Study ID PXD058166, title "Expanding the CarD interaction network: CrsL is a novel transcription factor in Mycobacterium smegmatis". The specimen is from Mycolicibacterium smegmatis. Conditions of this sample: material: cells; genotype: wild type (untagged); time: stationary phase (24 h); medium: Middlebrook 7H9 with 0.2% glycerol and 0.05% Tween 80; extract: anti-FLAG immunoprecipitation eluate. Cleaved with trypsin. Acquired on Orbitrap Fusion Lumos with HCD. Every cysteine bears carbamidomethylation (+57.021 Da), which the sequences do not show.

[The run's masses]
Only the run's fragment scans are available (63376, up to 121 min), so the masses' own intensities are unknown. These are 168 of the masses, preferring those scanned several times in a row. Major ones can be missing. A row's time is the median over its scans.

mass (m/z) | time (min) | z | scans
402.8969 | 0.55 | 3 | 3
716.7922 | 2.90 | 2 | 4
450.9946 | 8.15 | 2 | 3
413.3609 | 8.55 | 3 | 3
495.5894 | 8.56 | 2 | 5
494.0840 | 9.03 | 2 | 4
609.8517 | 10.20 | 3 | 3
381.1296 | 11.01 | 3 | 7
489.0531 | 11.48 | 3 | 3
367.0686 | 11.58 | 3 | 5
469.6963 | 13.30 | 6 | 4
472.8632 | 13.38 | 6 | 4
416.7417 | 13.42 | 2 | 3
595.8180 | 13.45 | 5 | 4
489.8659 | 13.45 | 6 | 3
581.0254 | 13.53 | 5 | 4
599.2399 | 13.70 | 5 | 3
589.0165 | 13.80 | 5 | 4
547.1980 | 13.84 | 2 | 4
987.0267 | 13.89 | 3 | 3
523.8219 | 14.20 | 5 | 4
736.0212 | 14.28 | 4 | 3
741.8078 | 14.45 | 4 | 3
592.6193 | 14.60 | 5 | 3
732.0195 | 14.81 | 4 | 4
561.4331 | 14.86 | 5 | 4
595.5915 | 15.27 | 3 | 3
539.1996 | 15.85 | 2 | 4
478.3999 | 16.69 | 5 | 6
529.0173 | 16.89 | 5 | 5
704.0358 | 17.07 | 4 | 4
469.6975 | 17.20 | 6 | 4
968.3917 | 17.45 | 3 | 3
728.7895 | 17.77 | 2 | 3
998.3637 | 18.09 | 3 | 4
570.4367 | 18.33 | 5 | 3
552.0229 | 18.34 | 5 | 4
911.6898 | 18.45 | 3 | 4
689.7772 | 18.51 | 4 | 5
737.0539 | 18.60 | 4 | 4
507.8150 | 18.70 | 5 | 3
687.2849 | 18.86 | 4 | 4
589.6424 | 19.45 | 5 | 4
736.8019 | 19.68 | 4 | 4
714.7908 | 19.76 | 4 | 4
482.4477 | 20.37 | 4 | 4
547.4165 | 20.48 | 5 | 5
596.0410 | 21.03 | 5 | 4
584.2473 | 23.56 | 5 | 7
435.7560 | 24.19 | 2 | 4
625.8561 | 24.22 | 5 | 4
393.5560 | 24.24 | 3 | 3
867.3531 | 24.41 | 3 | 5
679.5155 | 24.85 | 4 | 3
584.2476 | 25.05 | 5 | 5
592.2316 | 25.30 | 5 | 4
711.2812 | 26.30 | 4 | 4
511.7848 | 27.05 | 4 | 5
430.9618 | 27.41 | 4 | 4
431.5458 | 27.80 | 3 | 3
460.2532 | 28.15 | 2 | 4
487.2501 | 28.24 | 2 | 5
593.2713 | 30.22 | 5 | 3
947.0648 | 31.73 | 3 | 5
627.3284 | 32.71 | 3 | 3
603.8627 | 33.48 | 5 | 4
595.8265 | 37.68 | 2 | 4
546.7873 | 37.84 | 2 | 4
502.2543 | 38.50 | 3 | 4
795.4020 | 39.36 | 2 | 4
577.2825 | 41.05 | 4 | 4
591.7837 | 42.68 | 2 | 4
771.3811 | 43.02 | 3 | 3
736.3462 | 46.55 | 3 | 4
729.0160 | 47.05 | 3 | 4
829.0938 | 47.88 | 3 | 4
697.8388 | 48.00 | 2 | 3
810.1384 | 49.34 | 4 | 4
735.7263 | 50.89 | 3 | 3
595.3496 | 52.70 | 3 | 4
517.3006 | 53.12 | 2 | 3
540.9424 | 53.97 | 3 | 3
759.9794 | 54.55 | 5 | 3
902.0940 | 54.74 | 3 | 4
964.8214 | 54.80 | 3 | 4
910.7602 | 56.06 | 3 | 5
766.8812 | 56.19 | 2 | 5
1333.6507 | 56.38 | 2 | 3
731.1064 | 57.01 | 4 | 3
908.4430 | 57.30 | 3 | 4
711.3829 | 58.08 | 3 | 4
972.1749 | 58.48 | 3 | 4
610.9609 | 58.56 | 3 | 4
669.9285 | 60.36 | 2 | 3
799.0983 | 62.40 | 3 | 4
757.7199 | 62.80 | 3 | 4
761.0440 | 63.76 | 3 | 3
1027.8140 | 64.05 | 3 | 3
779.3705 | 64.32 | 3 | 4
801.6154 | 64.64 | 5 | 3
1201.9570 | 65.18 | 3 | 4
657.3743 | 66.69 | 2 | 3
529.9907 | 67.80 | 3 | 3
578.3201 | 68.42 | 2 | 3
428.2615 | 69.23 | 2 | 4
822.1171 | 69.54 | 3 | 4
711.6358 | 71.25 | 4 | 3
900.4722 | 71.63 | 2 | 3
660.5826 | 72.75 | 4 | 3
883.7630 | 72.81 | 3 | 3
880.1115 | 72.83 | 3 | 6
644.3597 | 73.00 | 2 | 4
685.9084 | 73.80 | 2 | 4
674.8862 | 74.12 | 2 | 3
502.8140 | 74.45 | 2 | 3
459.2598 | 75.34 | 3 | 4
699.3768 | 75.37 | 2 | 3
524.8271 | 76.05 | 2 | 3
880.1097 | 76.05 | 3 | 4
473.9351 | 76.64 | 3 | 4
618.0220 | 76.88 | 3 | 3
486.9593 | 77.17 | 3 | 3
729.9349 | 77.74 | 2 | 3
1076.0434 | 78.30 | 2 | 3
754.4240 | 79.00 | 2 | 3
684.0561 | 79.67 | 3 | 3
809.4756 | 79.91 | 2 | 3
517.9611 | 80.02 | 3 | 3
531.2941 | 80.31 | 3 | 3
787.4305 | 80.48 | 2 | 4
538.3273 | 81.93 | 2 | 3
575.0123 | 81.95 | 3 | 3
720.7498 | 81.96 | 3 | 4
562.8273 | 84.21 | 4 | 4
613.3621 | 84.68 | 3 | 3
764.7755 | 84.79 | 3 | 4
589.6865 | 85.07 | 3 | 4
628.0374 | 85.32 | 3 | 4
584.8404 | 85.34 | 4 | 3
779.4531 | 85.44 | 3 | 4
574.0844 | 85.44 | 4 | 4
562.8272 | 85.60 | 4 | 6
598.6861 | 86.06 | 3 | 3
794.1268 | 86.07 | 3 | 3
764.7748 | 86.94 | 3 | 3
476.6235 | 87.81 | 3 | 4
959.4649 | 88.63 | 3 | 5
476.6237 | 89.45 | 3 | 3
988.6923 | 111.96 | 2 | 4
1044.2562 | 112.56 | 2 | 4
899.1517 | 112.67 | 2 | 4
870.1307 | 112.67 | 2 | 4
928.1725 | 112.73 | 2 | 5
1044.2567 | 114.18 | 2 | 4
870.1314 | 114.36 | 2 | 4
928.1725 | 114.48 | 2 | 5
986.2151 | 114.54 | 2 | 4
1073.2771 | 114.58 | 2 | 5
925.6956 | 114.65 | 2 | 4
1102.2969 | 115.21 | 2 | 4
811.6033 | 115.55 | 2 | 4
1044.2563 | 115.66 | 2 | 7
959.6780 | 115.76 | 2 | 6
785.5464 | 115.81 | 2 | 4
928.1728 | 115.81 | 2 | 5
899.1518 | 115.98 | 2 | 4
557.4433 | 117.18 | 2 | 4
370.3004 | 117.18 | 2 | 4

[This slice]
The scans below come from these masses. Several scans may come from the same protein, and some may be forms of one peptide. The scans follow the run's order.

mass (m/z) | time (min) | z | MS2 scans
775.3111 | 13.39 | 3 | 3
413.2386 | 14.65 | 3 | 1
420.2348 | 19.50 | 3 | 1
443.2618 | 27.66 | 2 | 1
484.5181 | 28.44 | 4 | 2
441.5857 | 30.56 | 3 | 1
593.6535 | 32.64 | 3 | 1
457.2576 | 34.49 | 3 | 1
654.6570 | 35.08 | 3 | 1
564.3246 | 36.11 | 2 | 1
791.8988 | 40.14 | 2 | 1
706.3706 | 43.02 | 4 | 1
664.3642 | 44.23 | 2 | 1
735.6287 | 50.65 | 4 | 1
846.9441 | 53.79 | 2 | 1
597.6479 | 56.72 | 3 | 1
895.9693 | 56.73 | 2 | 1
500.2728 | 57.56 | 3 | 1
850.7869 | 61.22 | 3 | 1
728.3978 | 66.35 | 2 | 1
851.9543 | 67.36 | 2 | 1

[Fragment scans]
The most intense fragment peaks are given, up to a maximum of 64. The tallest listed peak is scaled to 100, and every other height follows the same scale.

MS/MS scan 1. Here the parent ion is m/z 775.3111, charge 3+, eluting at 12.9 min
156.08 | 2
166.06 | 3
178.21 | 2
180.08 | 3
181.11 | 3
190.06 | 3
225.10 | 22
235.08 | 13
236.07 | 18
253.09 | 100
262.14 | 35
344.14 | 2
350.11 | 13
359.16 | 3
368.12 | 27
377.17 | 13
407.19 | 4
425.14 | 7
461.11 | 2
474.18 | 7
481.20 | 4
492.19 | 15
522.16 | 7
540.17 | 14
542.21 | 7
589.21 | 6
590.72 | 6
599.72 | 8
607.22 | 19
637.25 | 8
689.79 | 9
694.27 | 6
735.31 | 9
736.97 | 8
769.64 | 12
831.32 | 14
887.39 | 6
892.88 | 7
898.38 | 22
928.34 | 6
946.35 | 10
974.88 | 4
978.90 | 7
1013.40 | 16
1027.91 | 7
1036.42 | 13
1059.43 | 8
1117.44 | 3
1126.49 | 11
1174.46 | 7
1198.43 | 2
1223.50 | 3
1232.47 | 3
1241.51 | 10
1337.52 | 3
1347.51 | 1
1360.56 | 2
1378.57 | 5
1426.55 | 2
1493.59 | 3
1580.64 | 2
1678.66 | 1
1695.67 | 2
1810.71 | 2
Marked peaks: no ion series assigned
Possible sequences: not identified

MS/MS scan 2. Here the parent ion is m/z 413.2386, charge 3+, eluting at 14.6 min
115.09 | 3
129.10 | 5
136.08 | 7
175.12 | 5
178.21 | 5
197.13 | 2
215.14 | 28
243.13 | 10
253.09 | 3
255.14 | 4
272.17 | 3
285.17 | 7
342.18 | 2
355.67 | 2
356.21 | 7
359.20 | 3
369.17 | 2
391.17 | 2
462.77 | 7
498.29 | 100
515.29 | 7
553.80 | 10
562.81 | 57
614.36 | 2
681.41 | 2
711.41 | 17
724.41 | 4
Marked peaks: y1 (175.12) | internal-PV (197.13) | a2 (215.14) | b2 (243.13) | y2-NH3 (255.14) | y2 (272.17) | internal-AGR (285.17) | y3-NH3 (342.18) | y7^2+ (356.21) | y3 (359.20) | y9^2+ (462.77) | y10^2+ (498.29) | y5 (515.29) | y11-H2O^2+ (553.80) | y11^2+ (562.81) | y6 (614.36) | y7 (711.41)
Possible sequences:
1. LEAGRPVGVSPR (0.99)
From: Polyketide cyclase / dehydrase and lipid transport (MSMEI_4152, I7GD54)

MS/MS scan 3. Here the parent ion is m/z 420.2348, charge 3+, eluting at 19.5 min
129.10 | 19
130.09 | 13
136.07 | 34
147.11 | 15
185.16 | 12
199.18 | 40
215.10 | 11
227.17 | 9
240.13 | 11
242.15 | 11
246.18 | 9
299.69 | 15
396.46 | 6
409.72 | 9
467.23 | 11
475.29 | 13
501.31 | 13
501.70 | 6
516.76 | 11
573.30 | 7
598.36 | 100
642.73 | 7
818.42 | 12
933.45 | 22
Marked peaks: y1-H2O (129.10) | y1-NH3 (130.09) | y1 (147.11) | a2 (199.18) | b2 (227.17) | y7^2+ (409.72) | y8^2+ (467.23) | y4 (475.29) | y9^2+ (516.76) | y10^2+ (573.30) | y7 (818.42) | y8 (933.45)
Possible sequences:
1. IIVDDEVKAEK (0.99)
From: MmpS4 (mmpS4, Q2YHI9)

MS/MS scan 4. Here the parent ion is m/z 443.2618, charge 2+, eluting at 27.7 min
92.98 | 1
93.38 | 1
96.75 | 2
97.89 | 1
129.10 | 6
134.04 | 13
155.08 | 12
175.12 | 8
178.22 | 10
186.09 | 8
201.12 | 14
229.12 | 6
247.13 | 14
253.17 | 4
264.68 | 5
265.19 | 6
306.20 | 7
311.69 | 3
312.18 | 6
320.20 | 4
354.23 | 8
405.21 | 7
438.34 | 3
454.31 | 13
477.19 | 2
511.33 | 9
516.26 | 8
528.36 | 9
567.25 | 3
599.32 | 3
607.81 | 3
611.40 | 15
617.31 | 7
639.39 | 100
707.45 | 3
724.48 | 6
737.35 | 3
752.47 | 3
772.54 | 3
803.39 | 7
Marked peaks: y1 (134.04) | internal-GQ (186.09) | y2-H2O (229.12) | y2 (247.13) | b2-NH3 (253.17) | b6-NH3^2+ (311.69) | b6^2+ (320.20) | b4 (454.31) | b5 (511.33) | a6 (611.40) | b6 (639.39) | a7 (724.48) | b7 (752.47)
Possible sequences:
1. LRALGQID (0.95)
From: ATP synthase epsilon chain (atpC, A0R1Z9)

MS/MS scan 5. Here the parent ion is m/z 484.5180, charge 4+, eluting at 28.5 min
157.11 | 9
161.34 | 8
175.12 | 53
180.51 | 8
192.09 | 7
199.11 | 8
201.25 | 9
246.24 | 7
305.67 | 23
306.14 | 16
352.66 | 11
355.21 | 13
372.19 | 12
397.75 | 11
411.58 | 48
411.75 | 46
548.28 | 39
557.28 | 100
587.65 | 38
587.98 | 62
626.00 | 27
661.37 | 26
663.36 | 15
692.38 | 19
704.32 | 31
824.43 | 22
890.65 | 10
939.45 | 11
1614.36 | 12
Marked peaks: b2^2+ (157.11) | y1 (175.12) | b5^2+ (305.67) | y5^2+ (352.66) | b6^2+ (355.21) | b7^2+ (411.75) | y9^2+ (557.28) | b15^3+ (587.65) | b15^3+ M+1 (587.98) | y11^2+ (663.36) | b6-NH3 (692.38) | y5 (704.32)
Possible sequences:
1. RRPAEVIPVGRPWMDR (0.90)
From: Integral membrane protein (MSMEG_4208, A0QZZ7)

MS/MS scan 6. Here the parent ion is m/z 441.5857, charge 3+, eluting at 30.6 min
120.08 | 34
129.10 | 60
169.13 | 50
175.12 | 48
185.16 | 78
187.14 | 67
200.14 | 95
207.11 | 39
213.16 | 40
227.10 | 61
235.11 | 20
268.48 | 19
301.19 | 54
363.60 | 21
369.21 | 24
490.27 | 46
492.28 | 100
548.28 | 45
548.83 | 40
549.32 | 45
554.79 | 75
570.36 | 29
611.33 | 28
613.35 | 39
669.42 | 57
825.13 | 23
Marked peaks: y1 (175.12) | b2 (227.10) | y8^2+ (492.28) | y9^2+ (548.83) | y9^2+ M+1 (549.32) | y10^2+ (613.35)
Possible sequences:
1. PELPEVEVVRR (0.90)
From: Formamidopyrimidine-DNA glycosylase (fpg, A0QV21)

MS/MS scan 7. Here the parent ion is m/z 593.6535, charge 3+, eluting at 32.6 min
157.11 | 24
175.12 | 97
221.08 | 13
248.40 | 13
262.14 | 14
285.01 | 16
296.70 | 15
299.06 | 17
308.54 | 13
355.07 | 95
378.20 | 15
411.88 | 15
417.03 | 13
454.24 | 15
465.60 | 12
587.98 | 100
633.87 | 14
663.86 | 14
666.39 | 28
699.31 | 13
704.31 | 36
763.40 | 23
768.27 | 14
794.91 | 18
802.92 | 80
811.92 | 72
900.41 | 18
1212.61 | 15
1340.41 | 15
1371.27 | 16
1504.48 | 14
Marked peaks: y1-H2O (157.11) | y1 (175.12) | b4 (454.24) | parent-NH3^3+ (587.98) | b6 (666.39) | y5 (704.31) | y13^2+ (763.40) | b14^2+ (802.92) | y14^2+ (811.92) | y7-NH3 (900.41)
Possible sequences:
1. RPAEVIPVGRPWMDR (0.90)
From: Integral membrane protein (MSMEG_4208, A0QZZ7)

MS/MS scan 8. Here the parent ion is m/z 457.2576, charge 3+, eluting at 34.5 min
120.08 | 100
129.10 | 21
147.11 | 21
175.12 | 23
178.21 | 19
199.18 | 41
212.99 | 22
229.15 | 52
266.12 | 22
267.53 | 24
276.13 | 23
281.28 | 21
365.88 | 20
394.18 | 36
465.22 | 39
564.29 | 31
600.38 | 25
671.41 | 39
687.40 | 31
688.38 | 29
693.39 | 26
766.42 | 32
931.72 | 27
Marked peaks: F immonium (120.08) | y1-H2O (129.10) | y1 (147.11) | b2 (266.12) | b3 (394.18) | b4 (465.22) | b5 (564.29) | y6 (693.39)
Possible sequences:
1. HQQAVISLFQAK (0.95)
From: Transmembrane protein (MSMEI_5215, I7GF84)

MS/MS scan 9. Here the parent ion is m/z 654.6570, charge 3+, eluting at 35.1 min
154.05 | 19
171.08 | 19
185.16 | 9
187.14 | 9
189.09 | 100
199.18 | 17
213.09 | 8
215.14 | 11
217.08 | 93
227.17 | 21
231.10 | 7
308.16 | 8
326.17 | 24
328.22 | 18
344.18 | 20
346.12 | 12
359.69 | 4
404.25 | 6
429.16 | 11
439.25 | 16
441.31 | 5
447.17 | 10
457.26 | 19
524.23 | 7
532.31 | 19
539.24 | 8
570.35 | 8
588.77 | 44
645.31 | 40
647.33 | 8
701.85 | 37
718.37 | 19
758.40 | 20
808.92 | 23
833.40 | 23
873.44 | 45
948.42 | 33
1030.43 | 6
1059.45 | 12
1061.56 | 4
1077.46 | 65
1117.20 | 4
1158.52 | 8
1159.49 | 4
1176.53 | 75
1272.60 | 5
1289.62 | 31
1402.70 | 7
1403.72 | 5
Marked peaks: internal-TL-CO (187.14) | a2 (189.09) | internal-LL-CO (199.18) | internal-ET-H2O (213.09) | internal-TL (215.14) | b2 (217.08) | internal-LL (227.17) | internal-ET (231.10) | internal-ETL-H2O (326.17) | internal-TLL (328.22) | internal-ETL (344.18) | b3 (346.12) | y6^2+ (359.69) | y3 (404.25) | b4-H2O (429.16) | internal-TLLI (441.31) | b4 (447.17) | internal-ETLL (457.26) | y4 (532.31) | y9^2+ (539.24) | y10^2+ (588.77) | y11^2+ (645.31) | y5 (647.33) | y12^2+ (701.85) | y6 (718.37) | y13^2+ (758.40) | y14^2+ (808.92) | y7 (833.40) | y15^2+ (873.44) | y8 (948.42) | y9-H2O (1059.45) | y9 (1077.46) | y10-H2O (1158.52) | y10 (1176.53) | y11 (1289.62) | y12 (1402.70)
Possible sequences:
1. SEETLLIVEDDADQKEK (0.99)
From: Integral membrane protein (MSMEG_4208, A0QZZ7)

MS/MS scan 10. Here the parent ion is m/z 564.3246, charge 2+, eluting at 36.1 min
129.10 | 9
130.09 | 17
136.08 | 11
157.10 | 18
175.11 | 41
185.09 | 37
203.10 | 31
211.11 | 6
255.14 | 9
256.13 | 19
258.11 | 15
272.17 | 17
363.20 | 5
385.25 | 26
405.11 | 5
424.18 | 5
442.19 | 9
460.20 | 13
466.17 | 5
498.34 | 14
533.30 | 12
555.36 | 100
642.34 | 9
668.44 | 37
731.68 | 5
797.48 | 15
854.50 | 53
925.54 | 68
Marked peaks: a2 (175.11) | b2-H2O (185.09) | b2 (203.10) | y2-NH3 (255.14) | b3-H2O (256.13) | internal-AGE (258.11) | y2 (272.17) | y3 (385.25) | b5-H2O (442.19) | b5 (460.20) | y4 (498.34) | y5 (555.36) | y6 (668.44) | y7 (797.48) | y8 (854.50) | y9 (925.54)
Possible sequences:
1. TTAGEIGILPR (0.99)
From: ATP synthase epsilon chain (atpC, A0R1Z9)

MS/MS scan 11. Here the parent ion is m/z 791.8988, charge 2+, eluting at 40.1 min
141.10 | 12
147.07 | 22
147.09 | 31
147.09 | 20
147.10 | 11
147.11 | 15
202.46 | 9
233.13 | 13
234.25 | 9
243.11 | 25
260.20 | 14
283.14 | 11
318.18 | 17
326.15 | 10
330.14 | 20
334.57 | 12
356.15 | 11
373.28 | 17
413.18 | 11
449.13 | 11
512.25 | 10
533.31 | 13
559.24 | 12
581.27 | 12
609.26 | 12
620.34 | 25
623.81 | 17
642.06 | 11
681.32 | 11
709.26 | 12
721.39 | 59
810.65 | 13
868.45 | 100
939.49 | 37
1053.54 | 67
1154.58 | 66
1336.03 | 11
Marked peaks: y1 (147.11) | internal-NQ (243.11) | y2 (260.20) | b3-H2O (283.14) | internal-SNQ (330.14) | y3 (373.28) | b5-H2O (512.25) | y4 (533.31) | y5 (620.34) | y6 (721.39) | y7 (868.45) | y8 (939.49) | y9 (1053.54) | y10 (1154.58)
Possible sequences:
1. VSNQTNAFTSCLLK (0.99)
From: MmpS4 (mmpS4, Q2YHI9)

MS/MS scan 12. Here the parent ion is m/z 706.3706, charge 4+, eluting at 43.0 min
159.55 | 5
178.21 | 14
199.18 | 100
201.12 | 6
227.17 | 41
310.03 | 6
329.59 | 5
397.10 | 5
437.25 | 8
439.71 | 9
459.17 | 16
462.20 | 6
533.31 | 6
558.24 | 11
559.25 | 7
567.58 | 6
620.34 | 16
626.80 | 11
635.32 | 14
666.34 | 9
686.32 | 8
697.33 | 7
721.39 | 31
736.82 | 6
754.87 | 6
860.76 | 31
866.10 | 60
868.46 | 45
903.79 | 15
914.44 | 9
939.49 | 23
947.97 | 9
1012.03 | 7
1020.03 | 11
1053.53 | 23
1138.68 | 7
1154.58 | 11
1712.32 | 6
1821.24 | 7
Compared with scan 11, this peptide measures about 1239.67 Da heavier. Shared peaks include that scan's y4, y5, y6, y7, y8, y9 and y10.
Marked peaks: a2 (199.18) | b2 (227.17) | internal-VDDE (459.17) | internal-TSCL (462.20) | y4 (533.31) | y5 (620.34) | y6 (721.39) | y23^3+ (866.10) | y7 (868.46) | y24^3+ (903.79) | y8 (939.49) | y18^2+ (1020.03) | y9 (1053.53) | y10 (1154.58)
Possible sequences:
1. IIVDDEVKAEKVSNQTNAFTSCLLK (0.90)
From: MmpS4 (mmpS4, Q2YHI9)

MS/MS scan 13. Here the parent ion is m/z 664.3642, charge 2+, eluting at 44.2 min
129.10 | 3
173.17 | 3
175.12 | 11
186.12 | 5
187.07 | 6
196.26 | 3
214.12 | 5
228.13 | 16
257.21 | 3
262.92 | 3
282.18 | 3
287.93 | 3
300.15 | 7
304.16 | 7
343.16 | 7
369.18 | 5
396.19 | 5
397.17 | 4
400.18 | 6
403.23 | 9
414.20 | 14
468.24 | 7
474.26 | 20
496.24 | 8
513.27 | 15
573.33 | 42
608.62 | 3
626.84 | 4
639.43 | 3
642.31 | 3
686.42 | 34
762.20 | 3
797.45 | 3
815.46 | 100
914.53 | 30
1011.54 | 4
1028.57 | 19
Marked peaks: y1 (175.12) | internal-NV-CO (186.12) | b2 (187.07) | internal-NV (214.12) | internal-LN (228.13) | b3 (300.15) | y2 (304.16) | internal-DLN (343.16) | b4-H2O (396.19) | b4-NH3 (397.17) | y3 (403.23) | b4 (414.20) | y4 (474.26) | b5-NH3 (496.24) | b5 (513.27) | y5 (573.33) | b6 (642.31) | y6 (686.42) | y7-H2O (797.45) | y7 (815.46) | y8 (914.53) | y9-NH3 (1011.54) | y9 (1028.57)
Possible sequences:
1. ADLNVEIVAVER (0.99)
From: ATP synthase epsilon chain (atpC, A0R1Z9)

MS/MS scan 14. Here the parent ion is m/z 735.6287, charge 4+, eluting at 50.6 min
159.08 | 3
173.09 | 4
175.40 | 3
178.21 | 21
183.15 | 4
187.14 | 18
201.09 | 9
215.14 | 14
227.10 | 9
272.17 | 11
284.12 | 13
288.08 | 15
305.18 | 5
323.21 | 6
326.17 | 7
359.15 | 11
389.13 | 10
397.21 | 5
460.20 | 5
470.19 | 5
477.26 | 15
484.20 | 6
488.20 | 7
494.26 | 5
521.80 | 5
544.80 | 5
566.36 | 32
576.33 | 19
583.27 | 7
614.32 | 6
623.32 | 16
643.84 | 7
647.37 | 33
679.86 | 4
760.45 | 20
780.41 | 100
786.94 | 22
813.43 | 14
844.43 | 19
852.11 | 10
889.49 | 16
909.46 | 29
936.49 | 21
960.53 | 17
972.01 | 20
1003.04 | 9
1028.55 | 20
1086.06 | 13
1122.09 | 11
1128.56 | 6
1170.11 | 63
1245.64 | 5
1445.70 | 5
Marked peaks: internal-TG (159.08) | a2 (187.14) | b2 (215.14) | internal-PAD (284.12) | internal-GDD (288.08) | internal-TGDD (389.13) | internal-PADL (397.21) | b5-H2O (484.20) | internal-KDED (488.20) | y9^2+ (521.80) | b6-H2O (583.27) | y11^2+ (643.84) | y22^3+ (780.41) | y23^3+ (813.43) | y15^2+ (844.43) | y17^2+ (936.49) | y18^2+ (972.01) | y19^2+ (1028.55) | y20^2+ (1086.06) | y22^2+ (1170.11)
Possible sequences:
1. LTGDDVPADLAALTGKDEDRDVEVVAVR (0.90)
From: 2,3,4,5-tetrahydropyridine-2,6-dicarboxylate N-succinyltransferase (dapD, A0R2G5)
Probable second peptide in the scan: EAPLTVDKEYVAELAVTASAK, charge 3, m/z 735.73; its peaks: b2 (201.09) | y3 (305.18) | y5 (477.26) | y6 (576.33) | y7 (647.37) | y8 (760.45) | y9 (889.49) | y10 (960.53)

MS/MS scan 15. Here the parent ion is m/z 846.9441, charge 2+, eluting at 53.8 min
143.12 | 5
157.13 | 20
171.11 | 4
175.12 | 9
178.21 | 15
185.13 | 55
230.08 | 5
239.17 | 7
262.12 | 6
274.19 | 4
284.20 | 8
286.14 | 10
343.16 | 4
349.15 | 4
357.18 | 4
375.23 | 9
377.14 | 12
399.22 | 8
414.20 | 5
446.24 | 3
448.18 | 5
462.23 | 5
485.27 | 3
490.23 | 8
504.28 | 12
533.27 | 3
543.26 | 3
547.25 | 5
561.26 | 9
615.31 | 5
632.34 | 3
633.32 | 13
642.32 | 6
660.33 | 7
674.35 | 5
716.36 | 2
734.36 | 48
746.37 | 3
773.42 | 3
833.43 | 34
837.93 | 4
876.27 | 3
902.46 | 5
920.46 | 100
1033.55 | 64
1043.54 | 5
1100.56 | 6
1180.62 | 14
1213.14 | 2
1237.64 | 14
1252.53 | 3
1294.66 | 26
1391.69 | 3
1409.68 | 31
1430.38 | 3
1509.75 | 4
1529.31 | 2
Marked peaks: internal-AV-CO (143.12) | a2 (157.13) | internal-AV (171.11) | y1 (175.12) | b2 (185.13) | internal-DGG (230.08) | internal-GGF (262.12) | y2 (274.19) | b3 (284.20) | internal-AVD (286.14) | internal-AVDG (343.16) | y3 (375.23) | internal-DGGF (377.14) | b4 (399.22) | y4 (504.28) | y5-H2O (615.31) | a7 (632.34) | y5 (633.32) | b7-H2O (642.32) | b7 (660.33) | y6-H2O (716.36) | y6 (734.36) | y14-NH3^2+ (746.37) | y7 (833.43) | parent-H2O^2+ (837.93) | y8-H2O (902.46) | y8 (920.46) | y9 (1033.55) | y10 (1180.62) | y11 (1237.64) | y12 (1294.66) | y13 (1409.68)
Possible sequences:
1. IAVDGGFLSVTEETVR (0.99)
From: ATP synthase epsilon chain (atpC, A0R1Z9)

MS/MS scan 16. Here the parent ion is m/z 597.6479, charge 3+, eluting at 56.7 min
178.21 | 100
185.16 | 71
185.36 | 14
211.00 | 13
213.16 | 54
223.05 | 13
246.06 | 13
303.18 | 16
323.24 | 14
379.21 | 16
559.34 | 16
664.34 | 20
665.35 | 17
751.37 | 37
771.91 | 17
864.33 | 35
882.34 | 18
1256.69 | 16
Marked peaks: y2 (303.18) | y5 (664.34) | y6 (751.37)
Possible sequences:
1. IAAVLDDGTALSFVDQR (0.60)
From: Formamidopyrimidine-DNA glycosylase (fpg, A0QV21), if the peptide is right

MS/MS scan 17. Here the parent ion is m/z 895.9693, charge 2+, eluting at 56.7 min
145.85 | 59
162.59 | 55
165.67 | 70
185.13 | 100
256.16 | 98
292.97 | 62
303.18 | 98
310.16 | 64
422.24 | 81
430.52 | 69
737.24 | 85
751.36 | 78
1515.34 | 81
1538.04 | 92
Marked peaks: b2 (185.13) | b3 (256.16) | y2 (303.18) | y6 (751.36)
Possible sequences:
1. IAAVLDDGTALSFVDQR (0.90)
From: Formamidopyrimidine-DNA glycosylase (fpg, A0QV21)

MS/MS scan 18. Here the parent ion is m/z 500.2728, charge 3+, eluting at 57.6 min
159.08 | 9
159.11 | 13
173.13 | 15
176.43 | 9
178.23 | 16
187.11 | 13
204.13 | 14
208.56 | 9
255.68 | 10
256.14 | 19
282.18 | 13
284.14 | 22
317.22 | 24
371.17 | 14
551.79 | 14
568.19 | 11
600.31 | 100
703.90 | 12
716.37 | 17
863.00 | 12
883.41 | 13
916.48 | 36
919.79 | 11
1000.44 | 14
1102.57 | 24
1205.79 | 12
Marked peaks: y3^2+ (159.11) | b2 (187.11) | y2 (204.13) | internal-PW-CO (256.14) | b3-H2O (282.18) | internal-PW (284.14) | y3 (317.22) | internal-PWS (371.17) | y9^2+ (551.79) | y10^2+ (600.31) | y6 (716.37) | y8 (916.48) | y9 (1102.57)
Possible sequences:
1. VSLPWSLHFDIGK (0.99)
From: MmpS4 (mmpS4, Q2YHI9)

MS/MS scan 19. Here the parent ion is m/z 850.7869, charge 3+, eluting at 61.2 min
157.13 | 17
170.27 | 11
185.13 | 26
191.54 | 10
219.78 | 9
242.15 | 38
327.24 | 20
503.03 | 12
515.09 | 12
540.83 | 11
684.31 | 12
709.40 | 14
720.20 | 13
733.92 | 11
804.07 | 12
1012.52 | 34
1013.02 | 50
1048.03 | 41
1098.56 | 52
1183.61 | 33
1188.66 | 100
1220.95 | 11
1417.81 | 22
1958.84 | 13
Marked peaks: a2 (157.13) | b2 (185.13) | b3 (242.15) | y12^2+ (709.40) | y18^2+ (1012.52) | y18^2+ M+1 (1013.02) | y19^2+ (1048.03) | y20^2+ (1098.56) | y22^2+ (1183.61) | y10 (1188.66) | y12 (1417.81)
Possible sequences:
1. IAGLTAGGDDYVTKPFSLEEVVLR (0.90)
From: DNA-binding response regulator (MSMEG_4990, A0R253)

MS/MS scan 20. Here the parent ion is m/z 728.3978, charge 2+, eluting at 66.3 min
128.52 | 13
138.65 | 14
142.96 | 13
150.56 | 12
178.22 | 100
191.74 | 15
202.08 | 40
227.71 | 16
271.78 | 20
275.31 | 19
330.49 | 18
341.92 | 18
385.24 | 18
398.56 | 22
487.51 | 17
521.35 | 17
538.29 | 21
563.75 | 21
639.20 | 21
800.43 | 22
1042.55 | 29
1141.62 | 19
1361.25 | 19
Marked peaks: b2 (202.08) | y4 (538.29) | y6 (800.43) | y8 (1042.55) | y9 (1141.62)
Possible sequences:
1. SNIVELYVSYLR (0.90)
From: DNA-binding response regulator (MSMEG_4990, A0R253)

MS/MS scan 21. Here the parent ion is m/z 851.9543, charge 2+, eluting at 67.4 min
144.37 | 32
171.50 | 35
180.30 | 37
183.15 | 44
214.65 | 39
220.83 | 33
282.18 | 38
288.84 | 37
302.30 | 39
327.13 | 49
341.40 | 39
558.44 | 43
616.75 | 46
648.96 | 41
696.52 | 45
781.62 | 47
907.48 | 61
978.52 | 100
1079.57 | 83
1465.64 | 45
Marked peaks: internal-PIA (282.18) | b4 (327.13) | y7 (907.48) | y8 (978.52) | y9 (1079.57)
Possible sequences:
1. GGDPIALTATEFELLR (0.90)
From: DNA-binding response regulator (MSMEG_4990, A0R253)

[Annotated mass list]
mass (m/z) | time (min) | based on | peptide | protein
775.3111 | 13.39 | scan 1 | unknown | -
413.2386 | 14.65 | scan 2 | LEAGRPVGVSPR | Polyketide cyclase / dehydrase and lipid transport (I7GD54)
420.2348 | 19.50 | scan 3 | IIVDDEVKAEK | mmpS4
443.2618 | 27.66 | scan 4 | LRALGQID | atpC
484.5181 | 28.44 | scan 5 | RRPAEVIPVGRPWMDR | Integral membrane protein (A0QZZ7)
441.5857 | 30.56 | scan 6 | PELPEVEVVRR | fpg
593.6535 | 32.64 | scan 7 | RPAEVIPVGRPWMDR | Integral membrane protein (A0QZZ7)
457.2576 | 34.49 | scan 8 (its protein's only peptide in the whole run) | HQQAVISLFQAK | Transmembrane protein (I7GF84) (rests on one peptide)
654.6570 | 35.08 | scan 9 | SEETLLIVEDDADQKEK | Integral membrane protein (A0QZZ7)
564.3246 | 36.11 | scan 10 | TTAGEIGILPR | atpC
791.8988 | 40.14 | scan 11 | VSNQTNAFTSCLLK | mmpS4
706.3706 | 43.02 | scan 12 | IIVDDEVKAEKVSNQTNAFTSCLLK | mmpS4
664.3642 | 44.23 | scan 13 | ADLNVEIVAVER | atpC
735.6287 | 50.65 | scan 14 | LTGDDVPADLAALTGKDEDRDVEVVAVR | dapD
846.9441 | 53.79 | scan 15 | IAVDGGFLSVTEETVR | atpC
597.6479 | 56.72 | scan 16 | IAAVLDDGTALSFVDQR (uncertain) | fpg, if the peptide is right
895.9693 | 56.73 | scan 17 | IAAVLDDGTALSFVDQR | fpg
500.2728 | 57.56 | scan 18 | VSLPWSLHFDIGK | mmpS4
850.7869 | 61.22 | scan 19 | IAGLTAGGDDYVTKPFSLEEVVLR | DNA-binding response regulator (A0R253)
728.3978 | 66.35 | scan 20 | SNIVELYVSYLR | DNA-binding response regulator (A0R253)
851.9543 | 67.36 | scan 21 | GGDPIALTATEFELLR | DNA-binding response regulator (A0R253)

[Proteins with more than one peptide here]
- Scans 3, 11, 12 and 18: 4 peptides of MmpS4 (mmpS4, Q2YHI9). These scans cover residues 81-93 and 113-137 of its 139 residues.
- Scans 4, 10, 13 and 15: 4 peptides of ATP synthase epsilon chain (atpC, A0R1Z9). These scans cover residues 2-13, 27-37, 63-78 and 114-121 of its 121 residues.
- Scans 5, 7 and 9: 3 peptides of Integral membrane protein (MSMEG_4208, A0QZZ7). These scans cover residues 229-244 and 494-510 of its 514 residues.
- Scans 6 and 17: 2 peptides of Formamidopyrimidine-DNA glycosylase (fpg, A0QV21). These scans cover residues 2-12 and 96-112 of its 285 residues. Scan 16 may belong here too.
- Scans 19, 20 and 21: 3 peptides of DNA-binding response regulator (MSMEG_4990, A0R253). These scans cover residues 111-134, 170-185 and 213-224 of its 249 residues.